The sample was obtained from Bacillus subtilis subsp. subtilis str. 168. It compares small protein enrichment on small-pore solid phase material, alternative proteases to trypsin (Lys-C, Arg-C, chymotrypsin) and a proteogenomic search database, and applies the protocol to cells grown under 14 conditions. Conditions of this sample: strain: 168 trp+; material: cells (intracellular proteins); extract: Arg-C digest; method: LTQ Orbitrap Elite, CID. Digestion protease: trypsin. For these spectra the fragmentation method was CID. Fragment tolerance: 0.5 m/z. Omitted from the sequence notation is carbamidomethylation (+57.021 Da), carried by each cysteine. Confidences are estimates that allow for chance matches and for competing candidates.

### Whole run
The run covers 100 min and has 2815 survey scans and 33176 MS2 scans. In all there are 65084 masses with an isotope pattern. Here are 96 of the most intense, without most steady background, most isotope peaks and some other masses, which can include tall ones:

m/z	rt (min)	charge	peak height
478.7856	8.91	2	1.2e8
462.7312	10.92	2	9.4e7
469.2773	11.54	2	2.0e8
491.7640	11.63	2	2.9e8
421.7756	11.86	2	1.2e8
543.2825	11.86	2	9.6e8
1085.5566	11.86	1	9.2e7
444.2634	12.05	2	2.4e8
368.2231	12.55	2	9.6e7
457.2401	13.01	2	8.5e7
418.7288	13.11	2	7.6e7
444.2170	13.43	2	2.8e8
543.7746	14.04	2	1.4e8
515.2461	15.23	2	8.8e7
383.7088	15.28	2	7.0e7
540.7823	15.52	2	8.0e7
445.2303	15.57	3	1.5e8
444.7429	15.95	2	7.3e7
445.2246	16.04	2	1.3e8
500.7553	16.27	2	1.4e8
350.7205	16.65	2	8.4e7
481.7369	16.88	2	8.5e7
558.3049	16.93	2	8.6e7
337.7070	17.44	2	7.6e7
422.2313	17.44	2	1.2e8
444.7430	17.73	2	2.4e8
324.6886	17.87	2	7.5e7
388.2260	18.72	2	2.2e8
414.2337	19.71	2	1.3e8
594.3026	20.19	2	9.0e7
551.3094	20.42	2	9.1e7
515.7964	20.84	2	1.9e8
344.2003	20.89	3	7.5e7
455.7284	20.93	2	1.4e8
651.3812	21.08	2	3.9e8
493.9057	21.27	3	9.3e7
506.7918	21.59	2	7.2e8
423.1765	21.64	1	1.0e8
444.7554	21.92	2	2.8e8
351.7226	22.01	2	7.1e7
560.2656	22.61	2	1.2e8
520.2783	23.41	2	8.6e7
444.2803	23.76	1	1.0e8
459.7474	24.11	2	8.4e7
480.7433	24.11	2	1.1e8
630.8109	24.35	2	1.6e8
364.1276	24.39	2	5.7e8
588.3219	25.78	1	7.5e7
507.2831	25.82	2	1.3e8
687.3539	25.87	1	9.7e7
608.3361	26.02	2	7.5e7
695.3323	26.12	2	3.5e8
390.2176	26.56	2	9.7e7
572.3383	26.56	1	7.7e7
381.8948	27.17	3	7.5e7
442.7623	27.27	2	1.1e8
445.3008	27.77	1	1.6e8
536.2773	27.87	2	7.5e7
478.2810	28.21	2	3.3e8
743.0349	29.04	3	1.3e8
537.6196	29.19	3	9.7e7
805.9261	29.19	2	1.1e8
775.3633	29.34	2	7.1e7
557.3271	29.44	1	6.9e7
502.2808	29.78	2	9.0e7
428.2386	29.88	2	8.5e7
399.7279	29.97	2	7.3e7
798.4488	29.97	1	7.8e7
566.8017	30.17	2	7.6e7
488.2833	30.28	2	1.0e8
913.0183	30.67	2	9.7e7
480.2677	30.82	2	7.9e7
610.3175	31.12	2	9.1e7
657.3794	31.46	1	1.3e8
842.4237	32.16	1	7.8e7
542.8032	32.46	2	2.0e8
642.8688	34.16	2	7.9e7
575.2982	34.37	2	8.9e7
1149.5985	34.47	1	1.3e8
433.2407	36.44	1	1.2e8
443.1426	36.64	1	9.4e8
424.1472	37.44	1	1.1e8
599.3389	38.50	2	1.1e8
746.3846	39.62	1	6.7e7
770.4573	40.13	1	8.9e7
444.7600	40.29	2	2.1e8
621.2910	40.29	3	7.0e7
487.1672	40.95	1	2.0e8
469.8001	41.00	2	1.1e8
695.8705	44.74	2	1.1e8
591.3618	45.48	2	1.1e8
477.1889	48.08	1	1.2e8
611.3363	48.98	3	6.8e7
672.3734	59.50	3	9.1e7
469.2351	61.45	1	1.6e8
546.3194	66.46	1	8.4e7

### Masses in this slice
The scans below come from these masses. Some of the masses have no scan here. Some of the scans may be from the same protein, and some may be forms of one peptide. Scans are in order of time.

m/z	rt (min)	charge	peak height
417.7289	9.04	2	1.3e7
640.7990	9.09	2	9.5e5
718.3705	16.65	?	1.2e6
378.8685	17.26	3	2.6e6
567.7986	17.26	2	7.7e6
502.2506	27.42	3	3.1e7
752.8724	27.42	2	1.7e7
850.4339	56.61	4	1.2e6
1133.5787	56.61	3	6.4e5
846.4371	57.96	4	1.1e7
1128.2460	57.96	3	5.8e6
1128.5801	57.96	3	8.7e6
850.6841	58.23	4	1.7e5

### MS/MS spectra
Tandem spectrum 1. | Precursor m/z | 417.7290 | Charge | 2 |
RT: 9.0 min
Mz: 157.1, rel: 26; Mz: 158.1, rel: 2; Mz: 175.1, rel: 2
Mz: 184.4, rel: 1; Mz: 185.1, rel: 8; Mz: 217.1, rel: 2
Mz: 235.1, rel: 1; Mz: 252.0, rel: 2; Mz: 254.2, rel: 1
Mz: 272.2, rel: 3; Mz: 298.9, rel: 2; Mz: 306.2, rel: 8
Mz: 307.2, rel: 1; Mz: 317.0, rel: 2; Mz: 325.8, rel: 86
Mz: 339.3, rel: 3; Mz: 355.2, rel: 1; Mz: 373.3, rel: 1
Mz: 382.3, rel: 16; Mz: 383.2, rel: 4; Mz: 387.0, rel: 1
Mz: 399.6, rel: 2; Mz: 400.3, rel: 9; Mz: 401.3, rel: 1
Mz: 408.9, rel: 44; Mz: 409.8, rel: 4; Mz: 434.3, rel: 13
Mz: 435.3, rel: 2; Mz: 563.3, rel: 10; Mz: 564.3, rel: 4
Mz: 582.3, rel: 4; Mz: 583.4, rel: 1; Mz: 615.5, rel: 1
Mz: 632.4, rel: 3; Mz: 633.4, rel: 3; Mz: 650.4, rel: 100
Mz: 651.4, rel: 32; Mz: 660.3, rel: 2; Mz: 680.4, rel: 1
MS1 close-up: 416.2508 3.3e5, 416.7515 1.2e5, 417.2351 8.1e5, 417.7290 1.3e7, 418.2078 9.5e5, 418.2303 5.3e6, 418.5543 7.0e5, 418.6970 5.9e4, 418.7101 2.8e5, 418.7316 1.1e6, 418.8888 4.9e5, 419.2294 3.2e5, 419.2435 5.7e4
Peak labels:
| m/z | ion |
|---|---|
| 175.1 | y_1 |
| 306.2 | y_2 |
| 434.3 | y_3 |
| 563.3 | y_4 |
| 650.4 | y_5 |
| 325.8 | y_5(2+) |
| 382.3 | y_6(2+) |
| 185.1 | b_2 |
| 272.2 | b_3 |
| 660.3 | b_6 |
| 633.4 | y_5-17 |
| 157.1 | a_2 or y_1-18 |
| 408.9 | prec-18(2+) |
| 435.3 | y_3 iso1 |
| 564.3 | y_4 iso1 |
| 651.4 | y_5 iso1 |
Putative IDs:
- AISEKMR	0.99

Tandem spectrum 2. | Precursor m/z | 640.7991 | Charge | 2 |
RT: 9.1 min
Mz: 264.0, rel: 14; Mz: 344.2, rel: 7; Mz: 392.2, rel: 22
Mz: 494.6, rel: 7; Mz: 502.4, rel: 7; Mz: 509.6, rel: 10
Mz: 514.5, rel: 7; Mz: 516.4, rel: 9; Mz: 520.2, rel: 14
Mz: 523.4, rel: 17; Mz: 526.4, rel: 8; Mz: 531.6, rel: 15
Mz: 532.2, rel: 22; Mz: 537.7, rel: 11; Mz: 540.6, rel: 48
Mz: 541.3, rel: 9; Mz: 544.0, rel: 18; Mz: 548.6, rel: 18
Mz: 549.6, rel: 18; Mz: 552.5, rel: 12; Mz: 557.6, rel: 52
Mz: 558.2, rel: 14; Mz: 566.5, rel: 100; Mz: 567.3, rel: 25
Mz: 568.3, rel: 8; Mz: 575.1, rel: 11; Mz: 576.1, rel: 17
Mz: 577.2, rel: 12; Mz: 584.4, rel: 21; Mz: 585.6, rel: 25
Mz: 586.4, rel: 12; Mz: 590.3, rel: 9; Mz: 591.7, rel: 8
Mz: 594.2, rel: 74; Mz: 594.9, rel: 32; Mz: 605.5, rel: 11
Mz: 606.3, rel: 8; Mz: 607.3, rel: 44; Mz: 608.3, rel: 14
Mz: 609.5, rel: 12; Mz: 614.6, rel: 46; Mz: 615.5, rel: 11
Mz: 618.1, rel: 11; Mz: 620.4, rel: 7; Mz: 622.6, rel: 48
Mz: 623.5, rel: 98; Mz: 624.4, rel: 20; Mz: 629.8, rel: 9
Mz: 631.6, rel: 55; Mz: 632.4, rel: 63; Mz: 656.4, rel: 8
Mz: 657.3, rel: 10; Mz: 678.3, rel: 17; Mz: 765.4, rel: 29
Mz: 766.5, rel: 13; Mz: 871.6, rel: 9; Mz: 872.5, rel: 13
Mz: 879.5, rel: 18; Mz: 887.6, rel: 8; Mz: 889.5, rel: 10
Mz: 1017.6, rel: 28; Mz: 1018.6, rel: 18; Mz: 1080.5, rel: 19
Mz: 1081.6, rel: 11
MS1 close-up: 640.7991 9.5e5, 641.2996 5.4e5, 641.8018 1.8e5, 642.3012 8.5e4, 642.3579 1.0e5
Peak labels:
| m/z | ion |
|---|---|
| 264.0 | y_2 |
| 392.2 | y_3 |
| 520.2 | y_4 |
| 607.3 | y_5 |
| 678.3 | y_6 |
| 765.4 | y_7 |
| 879.5 | y_8 |
| 1080.5 | y_10 |
| 540.6 | y_10(2+) |
| 584.4 | y_11(2+) |
| 516.4 | b_5 |
| 889.5 | b_9 |
| 1017.6 | b_10 |
| 566.5 | b_11(2+) |
| 502.4 | y_4-18 |
| 590.3 | y_5-17 |
| 586.4 | b_6-17 |
| 656.4 | b_7-18 |
| 657.3 | b_7-17 |
| 872.5 | b_9-17 |
| 631.6 | prec-18(2+) |
| 608.3 | y_5 iso1 |
| 766.5 | y_7 iso1 |
| 1018.6 | b_10 iso1 |
| 1081.6 | y_10 iso1 |
Putative IDs:
- LSSNNSASQKNM	0.99

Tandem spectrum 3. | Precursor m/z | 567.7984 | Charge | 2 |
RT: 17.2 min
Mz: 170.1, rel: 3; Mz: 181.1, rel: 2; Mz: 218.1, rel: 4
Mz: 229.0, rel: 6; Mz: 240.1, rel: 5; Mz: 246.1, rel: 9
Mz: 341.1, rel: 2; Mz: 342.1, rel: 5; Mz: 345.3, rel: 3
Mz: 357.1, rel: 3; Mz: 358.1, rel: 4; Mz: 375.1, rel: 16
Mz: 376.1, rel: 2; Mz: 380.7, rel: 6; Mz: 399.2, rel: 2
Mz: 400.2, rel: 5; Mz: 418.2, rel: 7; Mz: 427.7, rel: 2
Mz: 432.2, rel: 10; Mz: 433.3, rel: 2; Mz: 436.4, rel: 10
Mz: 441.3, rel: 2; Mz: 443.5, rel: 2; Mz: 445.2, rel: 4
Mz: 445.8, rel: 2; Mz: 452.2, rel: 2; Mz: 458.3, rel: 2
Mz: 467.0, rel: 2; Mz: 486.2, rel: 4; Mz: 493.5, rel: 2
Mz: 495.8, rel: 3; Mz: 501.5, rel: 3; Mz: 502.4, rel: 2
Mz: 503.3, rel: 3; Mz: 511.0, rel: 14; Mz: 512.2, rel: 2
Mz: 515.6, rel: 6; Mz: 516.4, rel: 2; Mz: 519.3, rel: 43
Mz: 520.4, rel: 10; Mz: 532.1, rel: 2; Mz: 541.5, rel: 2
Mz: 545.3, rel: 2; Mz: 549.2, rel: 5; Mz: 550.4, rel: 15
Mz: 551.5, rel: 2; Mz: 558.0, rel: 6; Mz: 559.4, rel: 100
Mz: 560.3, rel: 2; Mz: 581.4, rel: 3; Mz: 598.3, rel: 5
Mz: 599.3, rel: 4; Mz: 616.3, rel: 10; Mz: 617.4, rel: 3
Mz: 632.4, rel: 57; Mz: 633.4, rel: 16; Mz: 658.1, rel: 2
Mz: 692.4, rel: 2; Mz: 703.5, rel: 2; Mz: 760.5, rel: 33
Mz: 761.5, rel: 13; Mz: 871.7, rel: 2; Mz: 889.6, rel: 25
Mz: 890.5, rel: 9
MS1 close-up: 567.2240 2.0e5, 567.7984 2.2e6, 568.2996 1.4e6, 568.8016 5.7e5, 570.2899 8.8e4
Peak labels:
| m/z | ion |
|---|---|
| 345.3 | y_3 |
| 432.2 | y_4 |
| 519.3 | y_5 |
| 632.4 | y_6 |
| 760.5 | y_7 |
| 380.7 | y_7(2+) |
| 889.6 | y_8 |
| 511.0 | y_9(2+) |
| 246.1 | b_2 |
| 375.1 | b_3 |
| 503.3 | b_4 |
| 616.3 | b_5 |
| 703.5 | b_6 |
| 436.4 | y_8-18(2+) |
| 357.1 | b_3-18 |
| 358.1 | b_3-17 |
| 486.2 | b_4-17 |
| 598.3 | b_5-18 |
| 218.1 | a_2 |
| 376.1 | b_3 iso1 |
| 433.3 | y_4 iso1 |
| 520.4 | y_5 iso1 |
| 617.4 | b_5 iso1 |
| 633.4 | y_6 iso1 |
| 761.5 | y_7 iso1 |
| 890.5 | y_8 iso1 |
Putative IDs:
- NMEKLSSGLR	0.99

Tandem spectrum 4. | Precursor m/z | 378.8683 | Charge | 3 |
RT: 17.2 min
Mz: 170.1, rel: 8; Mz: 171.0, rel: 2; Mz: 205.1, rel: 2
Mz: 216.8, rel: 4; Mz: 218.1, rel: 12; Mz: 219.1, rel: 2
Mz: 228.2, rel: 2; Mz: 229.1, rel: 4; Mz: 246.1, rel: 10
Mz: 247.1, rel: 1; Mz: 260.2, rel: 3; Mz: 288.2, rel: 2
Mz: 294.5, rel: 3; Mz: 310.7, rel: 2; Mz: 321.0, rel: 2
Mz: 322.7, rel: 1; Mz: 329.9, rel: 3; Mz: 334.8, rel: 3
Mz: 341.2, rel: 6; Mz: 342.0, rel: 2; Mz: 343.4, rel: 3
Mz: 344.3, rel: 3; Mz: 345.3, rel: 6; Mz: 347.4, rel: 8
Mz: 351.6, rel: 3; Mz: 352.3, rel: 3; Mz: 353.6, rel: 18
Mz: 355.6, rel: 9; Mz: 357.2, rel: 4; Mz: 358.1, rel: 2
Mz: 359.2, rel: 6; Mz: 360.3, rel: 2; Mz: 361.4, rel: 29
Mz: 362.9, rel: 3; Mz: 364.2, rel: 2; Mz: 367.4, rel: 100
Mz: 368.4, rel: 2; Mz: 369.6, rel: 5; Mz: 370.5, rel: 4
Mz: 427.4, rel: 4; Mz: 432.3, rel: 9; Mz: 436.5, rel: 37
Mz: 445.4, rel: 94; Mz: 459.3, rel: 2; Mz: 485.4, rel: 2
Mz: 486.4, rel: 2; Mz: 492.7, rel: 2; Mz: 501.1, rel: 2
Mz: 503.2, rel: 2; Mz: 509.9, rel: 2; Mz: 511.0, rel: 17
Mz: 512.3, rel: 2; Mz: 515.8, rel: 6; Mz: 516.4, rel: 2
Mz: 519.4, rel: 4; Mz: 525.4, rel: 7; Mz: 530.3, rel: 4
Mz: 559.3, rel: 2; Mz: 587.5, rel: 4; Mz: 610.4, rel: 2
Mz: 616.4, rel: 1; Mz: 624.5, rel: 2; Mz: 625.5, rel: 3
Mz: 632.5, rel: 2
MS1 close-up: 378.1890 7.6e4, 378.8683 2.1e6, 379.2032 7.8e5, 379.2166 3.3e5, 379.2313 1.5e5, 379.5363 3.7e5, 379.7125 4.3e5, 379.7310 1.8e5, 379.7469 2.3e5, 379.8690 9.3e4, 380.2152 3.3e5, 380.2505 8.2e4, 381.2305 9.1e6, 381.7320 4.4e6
The same neutral mass as scan 3, at another charge and at about the same time. The peaks in common include that scan's b_2, y_3, y_4, y_5 and y_9(2+).
Peak labels:
| m/z | ion |
|---|---|
| 345.3 | y_3 |
| 432.3 | y_4 |
| 519.4 | y_5 |
| 260.2 | y_5(2+) |
| 445.4 | y_8(2+) |
| 511.0 | y_9(2+) |
| 246.1 | b_2 |
| 436.5 | y_8-18(2+) |
| 218.1 | a_2 |
Putative IDs:
- NMEKLSSGLR	0.99

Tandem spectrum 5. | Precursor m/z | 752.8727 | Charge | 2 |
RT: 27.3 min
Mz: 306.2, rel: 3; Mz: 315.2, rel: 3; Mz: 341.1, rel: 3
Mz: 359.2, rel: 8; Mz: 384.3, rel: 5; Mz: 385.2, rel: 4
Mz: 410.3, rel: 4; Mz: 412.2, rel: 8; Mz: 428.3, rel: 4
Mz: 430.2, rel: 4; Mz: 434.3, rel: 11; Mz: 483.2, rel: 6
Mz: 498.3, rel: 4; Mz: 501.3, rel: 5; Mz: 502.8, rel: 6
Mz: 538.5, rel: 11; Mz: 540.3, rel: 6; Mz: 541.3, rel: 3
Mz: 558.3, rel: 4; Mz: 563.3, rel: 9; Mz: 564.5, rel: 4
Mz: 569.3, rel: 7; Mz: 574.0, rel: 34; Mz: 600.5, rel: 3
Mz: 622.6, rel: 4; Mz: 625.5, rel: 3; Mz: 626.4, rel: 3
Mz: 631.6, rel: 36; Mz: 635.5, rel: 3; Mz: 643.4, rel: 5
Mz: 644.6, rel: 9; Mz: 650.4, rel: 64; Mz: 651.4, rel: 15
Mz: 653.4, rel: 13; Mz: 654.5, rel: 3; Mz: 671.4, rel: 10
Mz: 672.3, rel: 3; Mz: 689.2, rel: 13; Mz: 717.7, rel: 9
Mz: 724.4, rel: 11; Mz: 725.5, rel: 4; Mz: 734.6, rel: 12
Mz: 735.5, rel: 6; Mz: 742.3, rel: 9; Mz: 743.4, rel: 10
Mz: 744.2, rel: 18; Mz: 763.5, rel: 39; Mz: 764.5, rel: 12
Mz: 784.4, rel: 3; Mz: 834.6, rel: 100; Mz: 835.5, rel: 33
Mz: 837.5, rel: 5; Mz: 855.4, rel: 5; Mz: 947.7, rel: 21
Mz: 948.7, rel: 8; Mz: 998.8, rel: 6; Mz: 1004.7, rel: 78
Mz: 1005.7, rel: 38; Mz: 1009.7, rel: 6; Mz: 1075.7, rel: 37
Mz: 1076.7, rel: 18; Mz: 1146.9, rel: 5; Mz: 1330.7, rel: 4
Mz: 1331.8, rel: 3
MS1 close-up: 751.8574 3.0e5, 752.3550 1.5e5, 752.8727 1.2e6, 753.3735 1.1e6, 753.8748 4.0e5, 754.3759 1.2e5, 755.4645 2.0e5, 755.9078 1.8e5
Against scan 1, the neutral mass is about 670.29 Da heavier. Recurring here: scan 1's y_2, y_3, y_4 and y_5. Moved by the same mass, divided by the ion's charge: that scan's b_2 to 855.4 (b_10 here), b_6 to 1330.7 (b_14 here), y_6(2+) to 717.7 (y_14(2+) here).
Peak labels:
| m/z | ion |
|---|---|
| 306.2 | y_2 |
| 434.3 | y_3 |
| 563.3 | y_4 |
| 650.4 | y_5 |
| 763.5 | y_6 |
| 834.6 | y_7 |
| 947.7 | y_8 |
| 1004.7 | y_9 |
| 1075.7 | y_10 |
| 538.5 | y_10(2+) |
| 1146.9 | y_11 |
| 574.0 | y_11(2+) |
| 631.6 | y_12(2+) |
| 689.2 | y_13(2+) |
| 717.7 | y_14(2+) |
| 359.2 | b_4 |
| 430.2 | b_5 |
| 501.3 | b_6 |
| 558.3 | b_7 |
| 671.4 | b_8 |
| 742.3 | b_9 |
| 855.4 | b_10 |
| 1330.7 | b_14 |
| 341.1 | b_4-18 |
| 412.2 | b_5-18 |
| 540.3 | b_7-18 |
| 653.4 | b_8-18 |
| 724.4 | b_9-18 |
| 837.5 | b_10-18 |
| 643.4 | a_8 |
| 744.2 | prec-18(2+) |
| 564.5 | y_4 iso1 |
| 651.4 | y_5 iso1 |
| 654.5 | b_8-18 iso1 |
| 672.3 | b_8 iso1 |
| 725.5 | b_9-18 iso1 |
| 764.5 | y_6 iso1 |
| 835.5 | y_7 iso1 |
| 948.7 | y_8 iso1 |
| 1005.7 | y_9 iso1 |
| 1076.7 | y_10 iso1 |
| 1331.8 | b_14 iso1 |
Putative IDs:
- AGDDAAGLAISEKMR	0.99

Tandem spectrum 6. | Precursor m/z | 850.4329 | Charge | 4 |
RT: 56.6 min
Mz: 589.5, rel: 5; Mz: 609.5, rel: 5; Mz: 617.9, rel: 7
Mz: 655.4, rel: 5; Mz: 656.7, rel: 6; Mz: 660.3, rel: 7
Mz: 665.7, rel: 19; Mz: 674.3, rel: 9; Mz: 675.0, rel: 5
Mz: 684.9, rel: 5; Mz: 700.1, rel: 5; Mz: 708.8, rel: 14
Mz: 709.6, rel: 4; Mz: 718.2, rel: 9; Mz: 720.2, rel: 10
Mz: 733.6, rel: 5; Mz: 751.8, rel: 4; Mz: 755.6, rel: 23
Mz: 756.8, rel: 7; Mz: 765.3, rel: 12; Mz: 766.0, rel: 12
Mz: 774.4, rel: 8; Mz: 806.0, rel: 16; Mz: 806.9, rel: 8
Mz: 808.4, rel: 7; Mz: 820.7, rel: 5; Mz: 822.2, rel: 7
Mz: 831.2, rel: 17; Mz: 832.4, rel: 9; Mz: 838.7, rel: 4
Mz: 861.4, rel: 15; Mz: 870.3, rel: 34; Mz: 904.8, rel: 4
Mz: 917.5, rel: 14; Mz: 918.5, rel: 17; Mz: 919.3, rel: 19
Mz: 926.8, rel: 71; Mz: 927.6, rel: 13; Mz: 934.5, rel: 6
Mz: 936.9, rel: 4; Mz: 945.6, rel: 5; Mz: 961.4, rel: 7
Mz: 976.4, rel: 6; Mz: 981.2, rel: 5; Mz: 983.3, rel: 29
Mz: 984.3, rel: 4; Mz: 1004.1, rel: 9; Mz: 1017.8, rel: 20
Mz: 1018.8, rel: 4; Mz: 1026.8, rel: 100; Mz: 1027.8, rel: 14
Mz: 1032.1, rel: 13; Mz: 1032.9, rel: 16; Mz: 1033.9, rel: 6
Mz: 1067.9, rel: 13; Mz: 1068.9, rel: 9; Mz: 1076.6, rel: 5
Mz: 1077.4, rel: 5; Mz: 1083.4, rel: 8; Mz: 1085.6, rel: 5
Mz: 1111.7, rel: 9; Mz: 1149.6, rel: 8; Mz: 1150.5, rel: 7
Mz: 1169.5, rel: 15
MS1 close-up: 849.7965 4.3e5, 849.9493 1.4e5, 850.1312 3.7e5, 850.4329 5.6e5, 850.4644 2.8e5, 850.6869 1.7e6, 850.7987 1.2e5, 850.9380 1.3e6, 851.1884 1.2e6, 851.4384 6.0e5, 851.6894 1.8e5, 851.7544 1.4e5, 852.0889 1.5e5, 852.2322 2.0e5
Peak labels:
| m/z | ion |
|---|---|
| 755.6 | y_14(2+) |
| 806.0 | y_15(2+) |
| 870.3 | y_16(2+) |
| 926.8 | y_17(2+) |
| 983.3 | y_18(2+) |
| 1026.8 | y_19(2+) |
| 1111.7 | y_21(2+) |
| 1169.5 | y_22(2+) |
| 934.5 | b_9 |
| 674.3 | b_13(2+) |
| 718.2 | b_14(2+) |
| 831.2 | b_16(2+) |
| 945.6 | b_18(2+) |
| 917.5 | b_9-17 or y_17-18(2+) |
Putative IDs:
- GLEM[Oxidation]ASKNSQDGISLIQTAEGALTETHAILQR	0.99

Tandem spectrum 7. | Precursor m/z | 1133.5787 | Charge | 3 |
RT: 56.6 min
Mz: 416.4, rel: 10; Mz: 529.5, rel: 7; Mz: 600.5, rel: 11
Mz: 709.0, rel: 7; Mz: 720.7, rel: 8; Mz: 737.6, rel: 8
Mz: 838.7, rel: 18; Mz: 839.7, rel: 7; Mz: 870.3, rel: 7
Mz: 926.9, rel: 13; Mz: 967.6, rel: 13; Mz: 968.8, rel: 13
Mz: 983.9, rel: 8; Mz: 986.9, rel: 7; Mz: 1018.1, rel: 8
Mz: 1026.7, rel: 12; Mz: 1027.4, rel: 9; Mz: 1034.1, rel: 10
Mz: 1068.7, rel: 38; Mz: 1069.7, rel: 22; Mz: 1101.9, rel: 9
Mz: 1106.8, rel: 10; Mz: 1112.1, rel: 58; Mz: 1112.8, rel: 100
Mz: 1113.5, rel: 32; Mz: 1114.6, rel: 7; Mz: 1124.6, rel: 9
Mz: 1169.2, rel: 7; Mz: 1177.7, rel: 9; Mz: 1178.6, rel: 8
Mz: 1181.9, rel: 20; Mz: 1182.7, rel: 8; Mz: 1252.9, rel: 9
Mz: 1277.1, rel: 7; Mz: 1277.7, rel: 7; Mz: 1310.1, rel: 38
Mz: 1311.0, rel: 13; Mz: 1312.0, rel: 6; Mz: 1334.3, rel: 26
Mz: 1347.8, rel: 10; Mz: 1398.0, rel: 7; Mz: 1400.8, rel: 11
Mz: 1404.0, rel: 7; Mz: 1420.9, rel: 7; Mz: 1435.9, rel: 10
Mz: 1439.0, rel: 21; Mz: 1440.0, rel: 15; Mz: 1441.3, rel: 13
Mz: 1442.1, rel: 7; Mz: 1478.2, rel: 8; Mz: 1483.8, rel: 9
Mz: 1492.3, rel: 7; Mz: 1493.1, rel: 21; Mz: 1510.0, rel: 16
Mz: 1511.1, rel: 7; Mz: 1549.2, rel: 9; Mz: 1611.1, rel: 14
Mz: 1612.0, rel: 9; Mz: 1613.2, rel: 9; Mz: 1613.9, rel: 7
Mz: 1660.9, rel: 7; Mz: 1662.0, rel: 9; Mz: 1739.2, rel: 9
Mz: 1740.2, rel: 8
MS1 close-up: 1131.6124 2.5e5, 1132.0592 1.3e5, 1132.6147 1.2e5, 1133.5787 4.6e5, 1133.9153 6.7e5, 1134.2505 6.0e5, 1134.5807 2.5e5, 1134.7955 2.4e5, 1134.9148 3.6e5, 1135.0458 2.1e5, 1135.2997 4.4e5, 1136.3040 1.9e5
Same neutral mass as scan 6, in a different charge state and at about the same time. Recurring here: that scan's y_16(2+), y_17(2+), y_19(2+), y_21(2+) and y_22(2+).
Peak labels:
| m/z | ion |
|---|---|
| 416.4 | y_3 |
| 529.5 | y_4 |
| 600.5 | y_5 |
| 737.6 | y_6 |
| 838.7 | y_7 |
| 967.6 | y_8 |
| 1068.7 | y_9 |
| 1181.9 | y_10 |
| 1252.9 | y_11 |
| 1310.1 | y_12 |
| 1439.0 | y_13 |
| 1510.0 | y_14 |
| 1611.1 | y_15 |
| 1739.2 | y_16 |
| 870.3 | y_16(2+) |
| 926.9 | y_17(2+) |
| 1026.7 | y_19(2+) |
| 1112.1 | y_21(2+) |
| 1169.2 | y_22(2+) |
| 1277.1 | y_24(2+) |
| 1398.0 | y_26(2+) |
| 1441.3 | y_27(2+) |
| 1034.1 | y_29(3+) |
| 1177.7 | b_11 |
| 1347.8 | b_13 |
| 1660.9 | b_16 |
| 1435.9 | b_28(2+) |
| 1492.3 | b_29(2+) |
| 1549.2 | b_30(2+) |
| 1420.9 | y_13-18 |
| 839.7 | y_7 iso1 |
| 1069.7 | y_9 iso1 |
| 1178.6 | b_11 iso1 |
| 1182.7 | y_10 iso1 |
| 1311.0 | y_12 iso1 |
| 1440.0 | y_13 iso1 |
| 1511.1 | y_14 iso1 |
| 1612.0 | y_15 iso1 |
| 1740.2 | y_16 iso1 |
Putative IDs:
- GLEM[Oxidation]ASKNSQDGISLIQTAEGALTETHAILQR	0.99

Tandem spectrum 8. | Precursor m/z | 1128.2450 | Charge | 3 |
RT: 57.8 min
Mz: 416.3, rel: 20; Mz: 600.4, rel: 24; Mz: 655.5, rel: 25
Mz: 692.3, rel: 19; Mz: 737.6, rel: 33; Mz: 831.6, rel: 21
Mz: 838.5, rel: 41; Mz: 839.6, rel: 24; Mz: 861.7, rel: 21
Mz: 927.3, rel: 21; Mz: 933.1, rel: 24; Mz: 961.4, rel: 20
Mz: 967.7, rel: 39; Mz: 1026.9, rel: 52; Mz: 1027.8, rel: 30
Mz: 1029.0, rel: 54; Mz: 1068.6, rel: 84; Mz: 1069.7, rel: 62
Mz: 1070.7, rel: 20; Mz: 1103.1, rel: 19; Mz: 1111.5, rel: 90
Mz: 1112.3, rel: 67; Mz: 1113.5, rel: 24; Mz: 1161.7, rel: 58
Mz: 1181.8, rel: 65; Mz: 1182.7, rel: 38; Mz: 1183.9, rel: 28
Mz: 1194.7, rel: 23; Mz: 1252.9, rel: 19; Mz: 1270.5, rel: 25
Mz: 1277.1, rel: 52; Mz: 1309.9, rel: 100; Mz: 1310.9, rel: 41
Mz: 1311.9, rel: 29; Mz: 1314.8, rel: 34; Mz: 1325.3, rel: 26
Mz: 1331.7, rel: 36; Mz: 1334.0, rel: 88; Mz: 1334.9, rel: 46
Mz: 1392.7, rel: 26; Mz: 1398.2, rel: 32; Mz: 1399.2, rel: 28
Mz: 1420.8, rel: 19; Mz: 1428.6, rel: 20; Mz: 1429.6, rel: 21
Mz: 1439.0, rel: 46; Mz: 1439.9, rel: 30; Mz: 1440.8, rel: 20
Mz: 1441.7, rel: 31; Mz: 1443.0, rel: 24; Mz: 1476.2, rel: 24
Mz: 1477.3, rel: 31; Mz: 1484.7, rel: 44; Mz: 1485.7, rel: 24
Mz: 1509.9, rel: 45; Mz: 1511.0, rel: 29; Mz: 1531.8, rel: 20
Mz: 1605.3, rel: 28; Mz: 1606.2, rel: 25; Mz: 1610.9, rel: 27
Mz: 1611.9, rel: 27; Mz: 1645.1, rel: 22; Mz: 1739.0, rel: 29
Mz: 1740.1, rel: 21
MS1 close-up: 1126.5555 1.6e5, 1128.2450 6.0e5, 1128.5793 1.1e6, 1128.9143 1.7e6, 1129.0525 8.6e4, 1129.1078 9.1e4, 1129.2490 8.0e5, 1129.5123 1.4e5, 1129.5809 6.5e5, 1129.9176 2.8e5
Against scan 7, the neutral mass is about 16.00 Da lighter. The peaks in common include scan 7's y_13, y_14, y_15, y_16, y_19(2+), y_24(2+), y_26(2+) and y_27(2+). Moved by the same mass, divided by the ion's charge: that scan's b_11 to 1161.7, b_13 to 1331.7, b_16 to 1645.1, b_29(2+) to 1484.7.
Peak labels:
| m/z | ion |
|---|---|
| 416.3 | y_3 |
| 600.4 | y_5 |
| 737.6 | y_6 |
| 838.5 | y_7 |
| 967.7 | y_8 |
| 1068.6 | y_9 |
| 1181.8 | y_10 |
| 1252.9 | y_11 |
| 1309.9 | y_12 |
| 655.5 | y_12(2+) |
| 1439.0 | y_13 |
| 1509.9 | y_14 |
| 1610.9 | y_15 |
| 1739.0 | y_16 |
| 1026.9 | y_19(2+) |
| 1111.5 | y_21(2+) |
| 1277.1 | y_24(2+) |
| 1334.0 | y_25(2+) |
| 1398.2 | y_26(2+) |
| 1441.7 | y_27(2+) |
| 961.4 | y_27(3+) |
| 831.6 | b_8 |
| 1161.7 | b_11 |
| 1331.7 | b_13 |
| 1531.8 | b_15 |
| 1645.1 | b_16 |
| 1484.7 | b_29(2+) |
| 1314.8 | b_26-18(2+) or b_13-17 |
| 839.6 | y_7 iso1 |
| 1069.7 | y_9 iso1 |
| 1182.7 | y_10 iso1 |
| 1310.9 | y_12 iso1 |
| 1439.9 | y_13 iso1 |
| 1511.0 | y_14 iso1 |
| 1611.9 | y_15 iso1 |
| 1740.1 | y_16 iso1 |
Putative IDs:
- GLEMASKNSQDGISLIQTAEGALTETHAILQR	0.95

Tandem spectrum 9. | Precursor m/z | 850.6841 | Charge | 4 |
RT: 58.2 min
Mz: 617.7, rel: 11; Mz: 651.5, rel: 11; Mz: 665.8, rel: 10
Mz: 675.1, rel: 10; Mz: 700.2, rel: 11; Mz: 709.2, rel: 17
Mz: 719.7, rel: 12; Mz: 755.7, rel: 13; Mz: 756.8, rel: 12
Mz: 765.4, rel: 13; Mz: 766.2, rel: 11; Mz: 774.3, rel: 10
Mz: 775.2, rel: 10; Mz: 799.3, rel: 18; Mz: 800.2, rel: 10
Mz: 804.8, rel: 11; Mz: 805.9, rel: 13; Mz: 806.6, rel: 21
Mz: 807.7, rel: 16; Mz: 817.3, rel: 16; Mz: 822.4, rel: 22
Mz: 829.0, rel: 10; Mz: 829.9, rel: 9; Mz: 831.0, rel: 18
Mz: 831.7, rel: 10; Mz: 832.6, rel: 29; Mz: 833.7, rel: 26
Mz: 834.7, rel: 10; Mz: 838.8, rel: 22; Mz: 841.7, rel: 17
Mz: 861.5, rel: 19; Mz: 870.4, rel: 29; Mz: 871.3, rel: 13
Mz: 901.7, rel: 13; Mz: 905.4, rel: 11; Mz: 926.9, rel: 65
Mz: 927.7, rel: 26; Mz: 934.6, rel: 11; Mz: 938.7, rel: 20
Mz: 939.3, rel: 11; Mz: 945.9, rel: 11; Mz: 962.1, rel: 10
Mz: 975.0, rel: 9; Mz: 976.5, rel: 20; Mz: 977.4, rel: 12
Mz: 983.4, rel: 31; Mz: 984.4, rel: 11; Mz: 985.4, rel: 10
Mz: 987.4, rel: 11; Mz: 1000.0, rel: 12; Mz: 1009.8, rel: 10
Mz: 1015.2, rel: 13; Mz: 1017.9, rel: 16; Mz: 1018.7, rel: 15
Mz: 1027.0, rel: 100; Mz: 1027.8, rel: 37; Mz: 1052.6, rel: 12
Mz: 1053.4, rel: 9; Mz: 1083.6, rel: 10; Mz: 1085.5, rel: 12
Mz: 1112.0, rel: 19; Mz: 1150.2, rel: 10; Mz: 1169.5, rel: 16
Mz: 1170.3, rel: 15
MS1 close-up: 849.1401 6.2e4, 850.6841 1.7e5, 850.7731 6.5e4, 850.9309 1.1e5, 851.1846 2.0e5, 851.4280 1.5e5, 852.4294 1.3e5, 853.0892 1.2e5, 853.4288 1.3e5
Against scan 7, this peptide measures about 0.99 Da heavier. Recurring here: scan 7's y_16(2+), y_17(2+) and y_19(2+).
Peak labels:
| m/z | ion |
|---|---|
| 870.4 | y_16(2+) |
| 926.9 | y_17(2+) |
| 983.4 | y_18(2+) |
| 1027.0 | y_19(2+) |
| 1083.6 | y_20(2+) |
| 831.0 | b_16(2+) |
| 945.9 | b_18(2+) |
Putative IDs:
- GLEM[Oxidation]ASKNSQDGISLIQ[Deamidated]TAEGALTETHAILQR	0.60
- GLEM[Oxidation]ASKNSQDGISLIQTAEGALTETHAILQ[Deamidated]R	0.20
Too few site-determining ions to place the modification firmly.

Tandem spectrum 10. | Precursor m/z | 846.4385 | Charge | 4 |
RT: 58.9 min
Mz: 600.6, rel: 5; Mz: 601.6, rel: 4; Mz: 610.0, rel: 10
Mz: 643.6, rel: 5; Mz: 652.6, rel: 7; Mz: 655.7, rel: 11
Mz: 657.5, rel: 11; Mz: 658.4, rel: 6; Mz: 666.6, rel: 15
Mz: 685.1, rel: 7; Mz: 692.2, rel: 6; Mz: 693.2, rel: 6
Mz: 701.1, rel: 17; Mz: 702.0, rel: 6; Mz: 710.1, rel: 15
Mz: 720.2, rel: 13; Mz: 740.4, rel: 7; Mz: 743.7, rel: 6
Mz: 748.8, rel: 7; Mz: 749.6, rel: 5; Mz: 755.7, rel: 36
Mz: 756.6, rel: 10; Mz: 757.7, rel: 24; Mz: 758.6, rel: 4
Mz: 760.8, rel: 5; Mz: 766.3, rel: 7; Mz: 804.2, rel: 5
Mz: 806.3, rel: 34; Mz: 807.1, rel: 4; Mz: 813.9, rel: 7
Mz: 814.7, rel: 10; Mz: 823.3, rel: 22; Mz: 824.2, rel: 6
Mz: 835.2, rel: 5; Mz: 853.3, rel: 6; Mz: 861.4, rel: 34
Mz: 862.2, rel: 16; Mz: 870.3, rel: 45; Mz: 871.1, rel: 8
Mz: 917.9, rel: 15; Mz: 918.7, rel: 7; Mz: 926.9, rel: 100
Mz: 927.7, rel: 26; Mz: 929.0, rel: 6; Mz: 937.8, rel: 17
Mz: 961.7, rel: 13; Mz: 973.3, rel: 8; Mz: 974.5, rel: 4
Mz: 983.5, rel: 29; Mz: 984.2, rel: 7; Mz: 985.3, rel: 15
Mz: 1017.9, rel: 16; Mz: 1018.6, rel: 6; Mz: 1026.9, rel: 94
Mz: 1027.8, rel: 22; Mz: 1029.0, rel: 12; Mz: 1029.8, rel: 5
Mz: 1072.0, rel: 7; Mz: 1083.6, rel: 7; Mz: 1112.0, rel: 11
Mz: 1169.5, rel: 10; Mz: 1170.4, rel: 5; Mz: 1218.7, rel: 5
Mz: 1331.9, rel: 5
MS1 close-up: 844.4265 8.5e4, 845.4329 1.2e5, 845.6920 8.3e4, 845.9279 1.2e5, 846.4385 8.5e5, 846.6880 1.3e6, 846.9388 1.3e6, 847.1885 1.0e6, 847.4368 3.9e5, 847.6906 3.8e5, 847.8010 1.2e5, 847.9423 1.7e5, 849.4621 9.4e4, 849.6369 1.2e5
Relative to scan 6, this peptide measures about 15.98 Da lighter. Shared peaks include scan 6's y_14(2+), y_15(2+), y_16(2+), y_17(2+), y_18(2+), y_19(2+), y_21(2+) and y_22(2+). Moved by the same mass, divided by the ion's charge: that scan's b_13(2+) to 666.6, b_14(2+) to 710.1, b_16(2+) to 823.3, b_18(2+) to 937.8.
Peak labels:
| m/z | ion |
|---|---|
| 720.2 | y_13(2+) |
| 755.7 | y_14(2+) |
| 806.3 | y_15(2+) |
| 870.3 | y_16(2+) |
| 926.9 | y_17(2+) |
| 983.5 | y_18(2+) |
| 1026.9 | y_19(2+) |
| 1112.0 | y_21(2+) |
| 1169.5 | y_22(2+) |
| 1218.7 | b_12 |
| 610.0 | b_12(2+) |
| 666.6 | b_13(2+) |
| 710.1 | b_14(2+) |
| 823.3 | b_16(2+) |
| 937.8 | b_18(2+) |
| 973.3 | b_19(2+) |
| 655.7 | y_12(2+) or y_18(3+) |
Putative IDs:
- GLEMASKNSQDGISLIQTAEGALTETHAILQR	0.75
- GLEM[Oxidation]ASKNAQDGISLIQTAEGALTETHAILQR	0.25
Another sequence also explains some of the peaks.

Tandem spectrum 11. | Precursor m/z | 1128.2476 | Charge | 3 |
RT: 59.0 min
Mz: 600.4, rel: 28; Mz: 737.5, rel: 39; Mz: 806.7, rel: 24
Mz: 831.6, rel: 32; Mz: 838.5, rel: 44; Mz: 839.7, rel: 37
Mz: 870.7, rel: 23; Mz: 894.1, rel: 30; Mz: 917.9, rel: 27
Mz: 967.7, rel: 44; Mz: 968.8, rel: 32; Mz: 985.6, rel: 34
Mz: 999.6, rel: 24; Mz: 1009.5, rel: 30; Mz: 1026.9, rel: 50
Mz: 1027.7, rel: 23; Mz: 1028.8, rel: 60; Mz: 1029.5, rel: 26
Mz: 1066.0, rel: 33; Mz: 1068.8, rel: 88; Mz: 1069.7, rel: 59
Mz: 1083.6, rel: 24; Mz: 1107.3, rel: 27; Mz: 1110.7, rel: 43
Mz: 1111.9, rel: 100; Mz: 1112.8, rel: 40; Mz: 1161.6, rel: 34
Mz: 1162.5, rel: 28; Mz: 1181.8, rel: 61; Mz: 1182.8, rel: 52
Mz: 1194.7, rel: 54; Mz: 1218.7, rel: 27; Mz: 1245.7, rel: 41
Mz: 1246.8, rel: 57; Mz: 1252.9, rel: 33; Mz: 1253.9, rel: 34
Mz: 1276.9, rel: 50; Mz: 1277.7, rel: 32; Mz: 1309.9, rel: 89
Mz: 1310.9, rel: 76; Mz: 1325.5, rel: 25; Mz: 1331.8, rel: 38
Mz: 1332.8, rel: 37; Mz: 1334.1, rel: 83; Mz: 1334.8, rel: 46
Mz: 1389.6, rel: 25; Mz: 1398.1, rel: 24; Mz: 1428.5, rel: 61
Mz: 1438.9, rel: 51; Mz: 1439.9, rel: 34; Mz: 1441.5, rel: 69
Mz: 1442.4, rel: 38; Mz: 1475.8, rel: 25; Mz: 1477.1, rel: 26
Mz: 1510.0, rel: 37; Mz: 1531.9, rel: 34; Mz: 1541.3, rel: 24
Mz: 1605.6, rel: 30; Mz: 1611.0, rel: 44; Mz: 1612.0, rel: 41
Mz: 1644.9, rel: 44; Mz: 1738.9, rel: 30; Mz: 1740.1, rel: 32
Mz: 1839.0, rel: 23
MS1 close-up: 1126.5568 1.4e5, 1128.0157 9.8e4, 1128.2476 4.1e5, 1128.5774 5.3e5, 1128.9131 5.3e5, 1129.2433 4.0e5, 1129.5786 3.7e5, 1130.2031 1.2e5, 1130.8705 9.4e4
Same precursor as scan 8. Recurring here: scan 8's y_15, y_16, y_19(2+), y_21(2+), y_24(2+), y_25(2+), y_26(2+) and y_27(2+).
Peak labels:
| m/z | ion |
|---|---|
| 600.4 | y_5 |
| 737.5 | y_6 |
| 838.5 | y_7 |
| 967.7 | y_8 |
| 1068.8 | y_9 |
| 1181.8 | y_10 |
| 1252.9 | y_11 |
| 1309.9 | y_12 |
| 1438.9 | y_13 |
| 1510.0 | y_14 |
| 1611.0 | y_15 |
| 1738.9 | y_16 |
| 1026.9 | y_19(2+) |
| 1083.6 | y_20(2+) |
| 1111.9 | y_21(2+) |
| 1276.9 | y_24(2+) |
| 1334.1 | y_25(2+) |
| 1398.1 | y_26(2+) |
| 1441.5 | y_27(2+) |
| 1477.1 | y_28(2+) |
| 831.6 | b_8 |
| 1161.6 | b_11 |
| 1218.7 | b_12 |
| 1331.8 | b_13 |
| 1531.9 | b_15 |
| 1644.9 | b_16 |
| 917.9 | y_17-18(2+) |
| 1028.8 | y_29(3+) or b_20-18(2+) |
| 968.8 | y_8 iso1 |
| 1069.7 | y_9 iso1 |
| 1162.5 | b_11 iso1 |
| 1182.8 | y_10 iso1 |
| 1310.9 | y_12 iso1 |
| 1332.8 | b_13 iso1 |
| 1439.9 | y_13 iso1 |
| 1612.0 | y_15 iso1 |
| 1740.1 | y_16 iso1 |
Putative IDs:
- GLEMASKNSQDGISLIQTAEGALTETHAILQR	0.95

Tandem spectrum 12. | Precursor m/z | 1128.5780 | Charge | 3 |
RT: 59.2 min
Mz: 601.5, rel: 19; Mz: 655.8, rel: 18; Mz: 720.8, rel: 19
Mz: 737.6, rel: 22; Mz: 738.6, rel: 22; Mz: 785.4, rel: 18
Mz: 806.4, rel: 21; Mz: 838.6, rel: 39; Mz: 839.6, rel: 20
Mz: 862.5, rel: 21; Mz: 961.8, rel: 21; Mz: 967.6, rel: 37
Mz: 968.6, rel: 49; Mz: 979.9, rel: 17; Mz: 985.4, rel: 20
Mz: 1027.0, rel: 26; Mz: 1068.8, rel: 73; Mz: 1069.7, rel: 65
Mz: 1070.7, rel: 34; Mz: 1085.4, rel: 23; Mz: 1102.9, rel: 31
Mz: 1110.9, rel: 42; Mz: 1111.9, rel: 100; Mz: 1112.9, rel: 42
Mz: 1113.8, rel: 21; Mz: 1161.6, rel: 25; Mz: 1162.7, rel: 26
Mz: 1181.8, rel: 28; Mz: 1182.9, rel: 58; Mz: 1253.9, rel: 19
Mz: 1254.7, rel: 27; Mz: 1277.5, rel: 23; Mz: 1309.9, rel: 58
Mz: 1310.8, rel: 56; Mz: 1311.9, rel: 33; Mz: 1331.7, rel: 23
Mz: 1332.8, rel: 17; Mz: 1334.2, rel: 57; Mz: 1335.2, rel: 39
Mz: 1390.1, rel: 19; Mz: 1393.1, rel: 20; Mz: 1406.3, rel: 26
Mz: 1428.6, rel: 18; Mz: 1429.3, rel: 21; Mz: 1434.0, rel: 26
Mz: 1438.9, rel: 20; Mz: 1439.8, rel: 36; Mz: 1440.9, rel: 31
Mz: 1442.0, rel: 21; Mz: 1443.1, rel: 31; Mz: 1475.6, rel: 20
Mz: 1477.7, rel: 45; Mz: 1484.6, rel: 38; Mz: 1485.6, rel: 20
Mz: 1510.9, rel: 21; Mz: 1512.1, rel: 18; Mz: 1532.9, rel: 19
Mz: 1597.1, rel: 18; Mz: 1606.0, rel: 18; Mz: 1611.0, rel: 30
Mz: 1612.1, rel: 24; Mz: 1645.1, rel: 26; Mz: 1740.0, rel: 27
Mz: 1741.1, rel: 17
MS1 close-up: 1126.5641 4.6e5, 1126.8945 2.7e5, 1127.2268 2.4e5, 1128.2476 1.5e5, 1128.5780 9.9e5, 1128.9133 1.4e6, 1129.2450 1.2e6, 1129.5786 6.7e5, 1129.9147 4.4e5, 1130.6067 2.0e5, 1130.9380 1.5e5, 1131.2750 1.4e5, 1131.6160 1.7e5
Against scan 11, this peptide measures about 0.99 Da heavier. The peaks in common include scan 11's b_11, b_13, y_19(2+), y_21(2+) and y_25(2+).
Peak labels:
| m/z | ion |
|---|---|
| 601.5 | y_5 |
| 968.6 | y_8 |
| 1069.7 | y_9 |
| 1182.9 | y_10 |
| 1253.9 | y_11 |
| 1310.8 | y_12 |
| 1439.8 | y_13 |
| 1510.9 | y_14 |
| 1740.0 | y_16 |
| 1027.0 | y_19(2+) |
| 1111.9 | y_21(2+) |
| 1277.5 | y_24(2+) |
| 1334.2 | y_25(2+) |
| 961.8 | y_27(3+) |
| 1477.7 | y_28(2+) |
| 985.4 | y_28(3+) |
| 1161.6 | b_11 |
| 1331.7 | b_13 |
| 1484.6 | b_29(2+) |
| 1475.6 | b_29-18(2+) |
| 1070.7 | y_9 iso1 |
| 1311.9 | y_12 iso1 |
| 1332.8 | b_13 iso1 |
| 1440.9 | y_13 iso1 |
| 1512.1 | y_14 iso1 |
| 1741.1 | y_16 iso1 |
Putative IDs:
- GLEMASKNSQDGISLIQTAEGALTETHAILQ[Deamidated]R	0.65

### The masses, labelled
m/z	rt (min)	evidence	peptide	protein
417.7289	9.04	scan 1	AISEKMR	hag
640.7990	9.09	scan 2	LSSNNSASQKNM	hag
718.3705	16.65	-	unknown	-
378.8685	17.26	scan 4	NMEKLSSGLR	hag
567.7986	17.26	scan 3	NMEKLSSGLR	hag
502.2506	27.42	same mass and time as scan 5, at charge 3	AGDDAAGLAISEKMR	hag
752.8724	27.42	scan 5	AGDDAAGLAISEKMR	hag
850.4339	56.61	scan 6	GLEM[Oxidation]ASKNSQDGISLIQTAEGALTETHAILQR	hag
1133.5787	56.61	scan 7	GLEM[Oxidation]ASKNSQDGISLIQTAEGALTETHAILQR	hag
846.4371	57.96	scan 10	GLEMASKNSQDGISLIQTAEGALTETHAILQR (uncertain)	hag, if the peptide is right
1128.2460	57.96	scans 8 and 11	GLEMASKNSQDGISLIQTAEGALTETHAILQR	hag
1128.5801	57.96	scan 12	GLEMASKNSQDGISLIQTAEGALTETHAILQ[Deamidated]R (uncertain)	hag, if the peptide is right
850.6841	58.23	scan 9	GLEM[Oxidation]ASKNSQDGISLIQ[Deamidated]TAEGALTETHAILQR (site uncertain)	hag

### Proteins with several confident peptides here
- Scans 1, 2, 3, 4, 5, 6, 7, 8, 9 and 11: 5 peptides of Flagellin (hag, P02968). These scans cover residues 16-35, 39-53 and 58-89 of its 304 residues. Scans 10 and 12 may belong here too.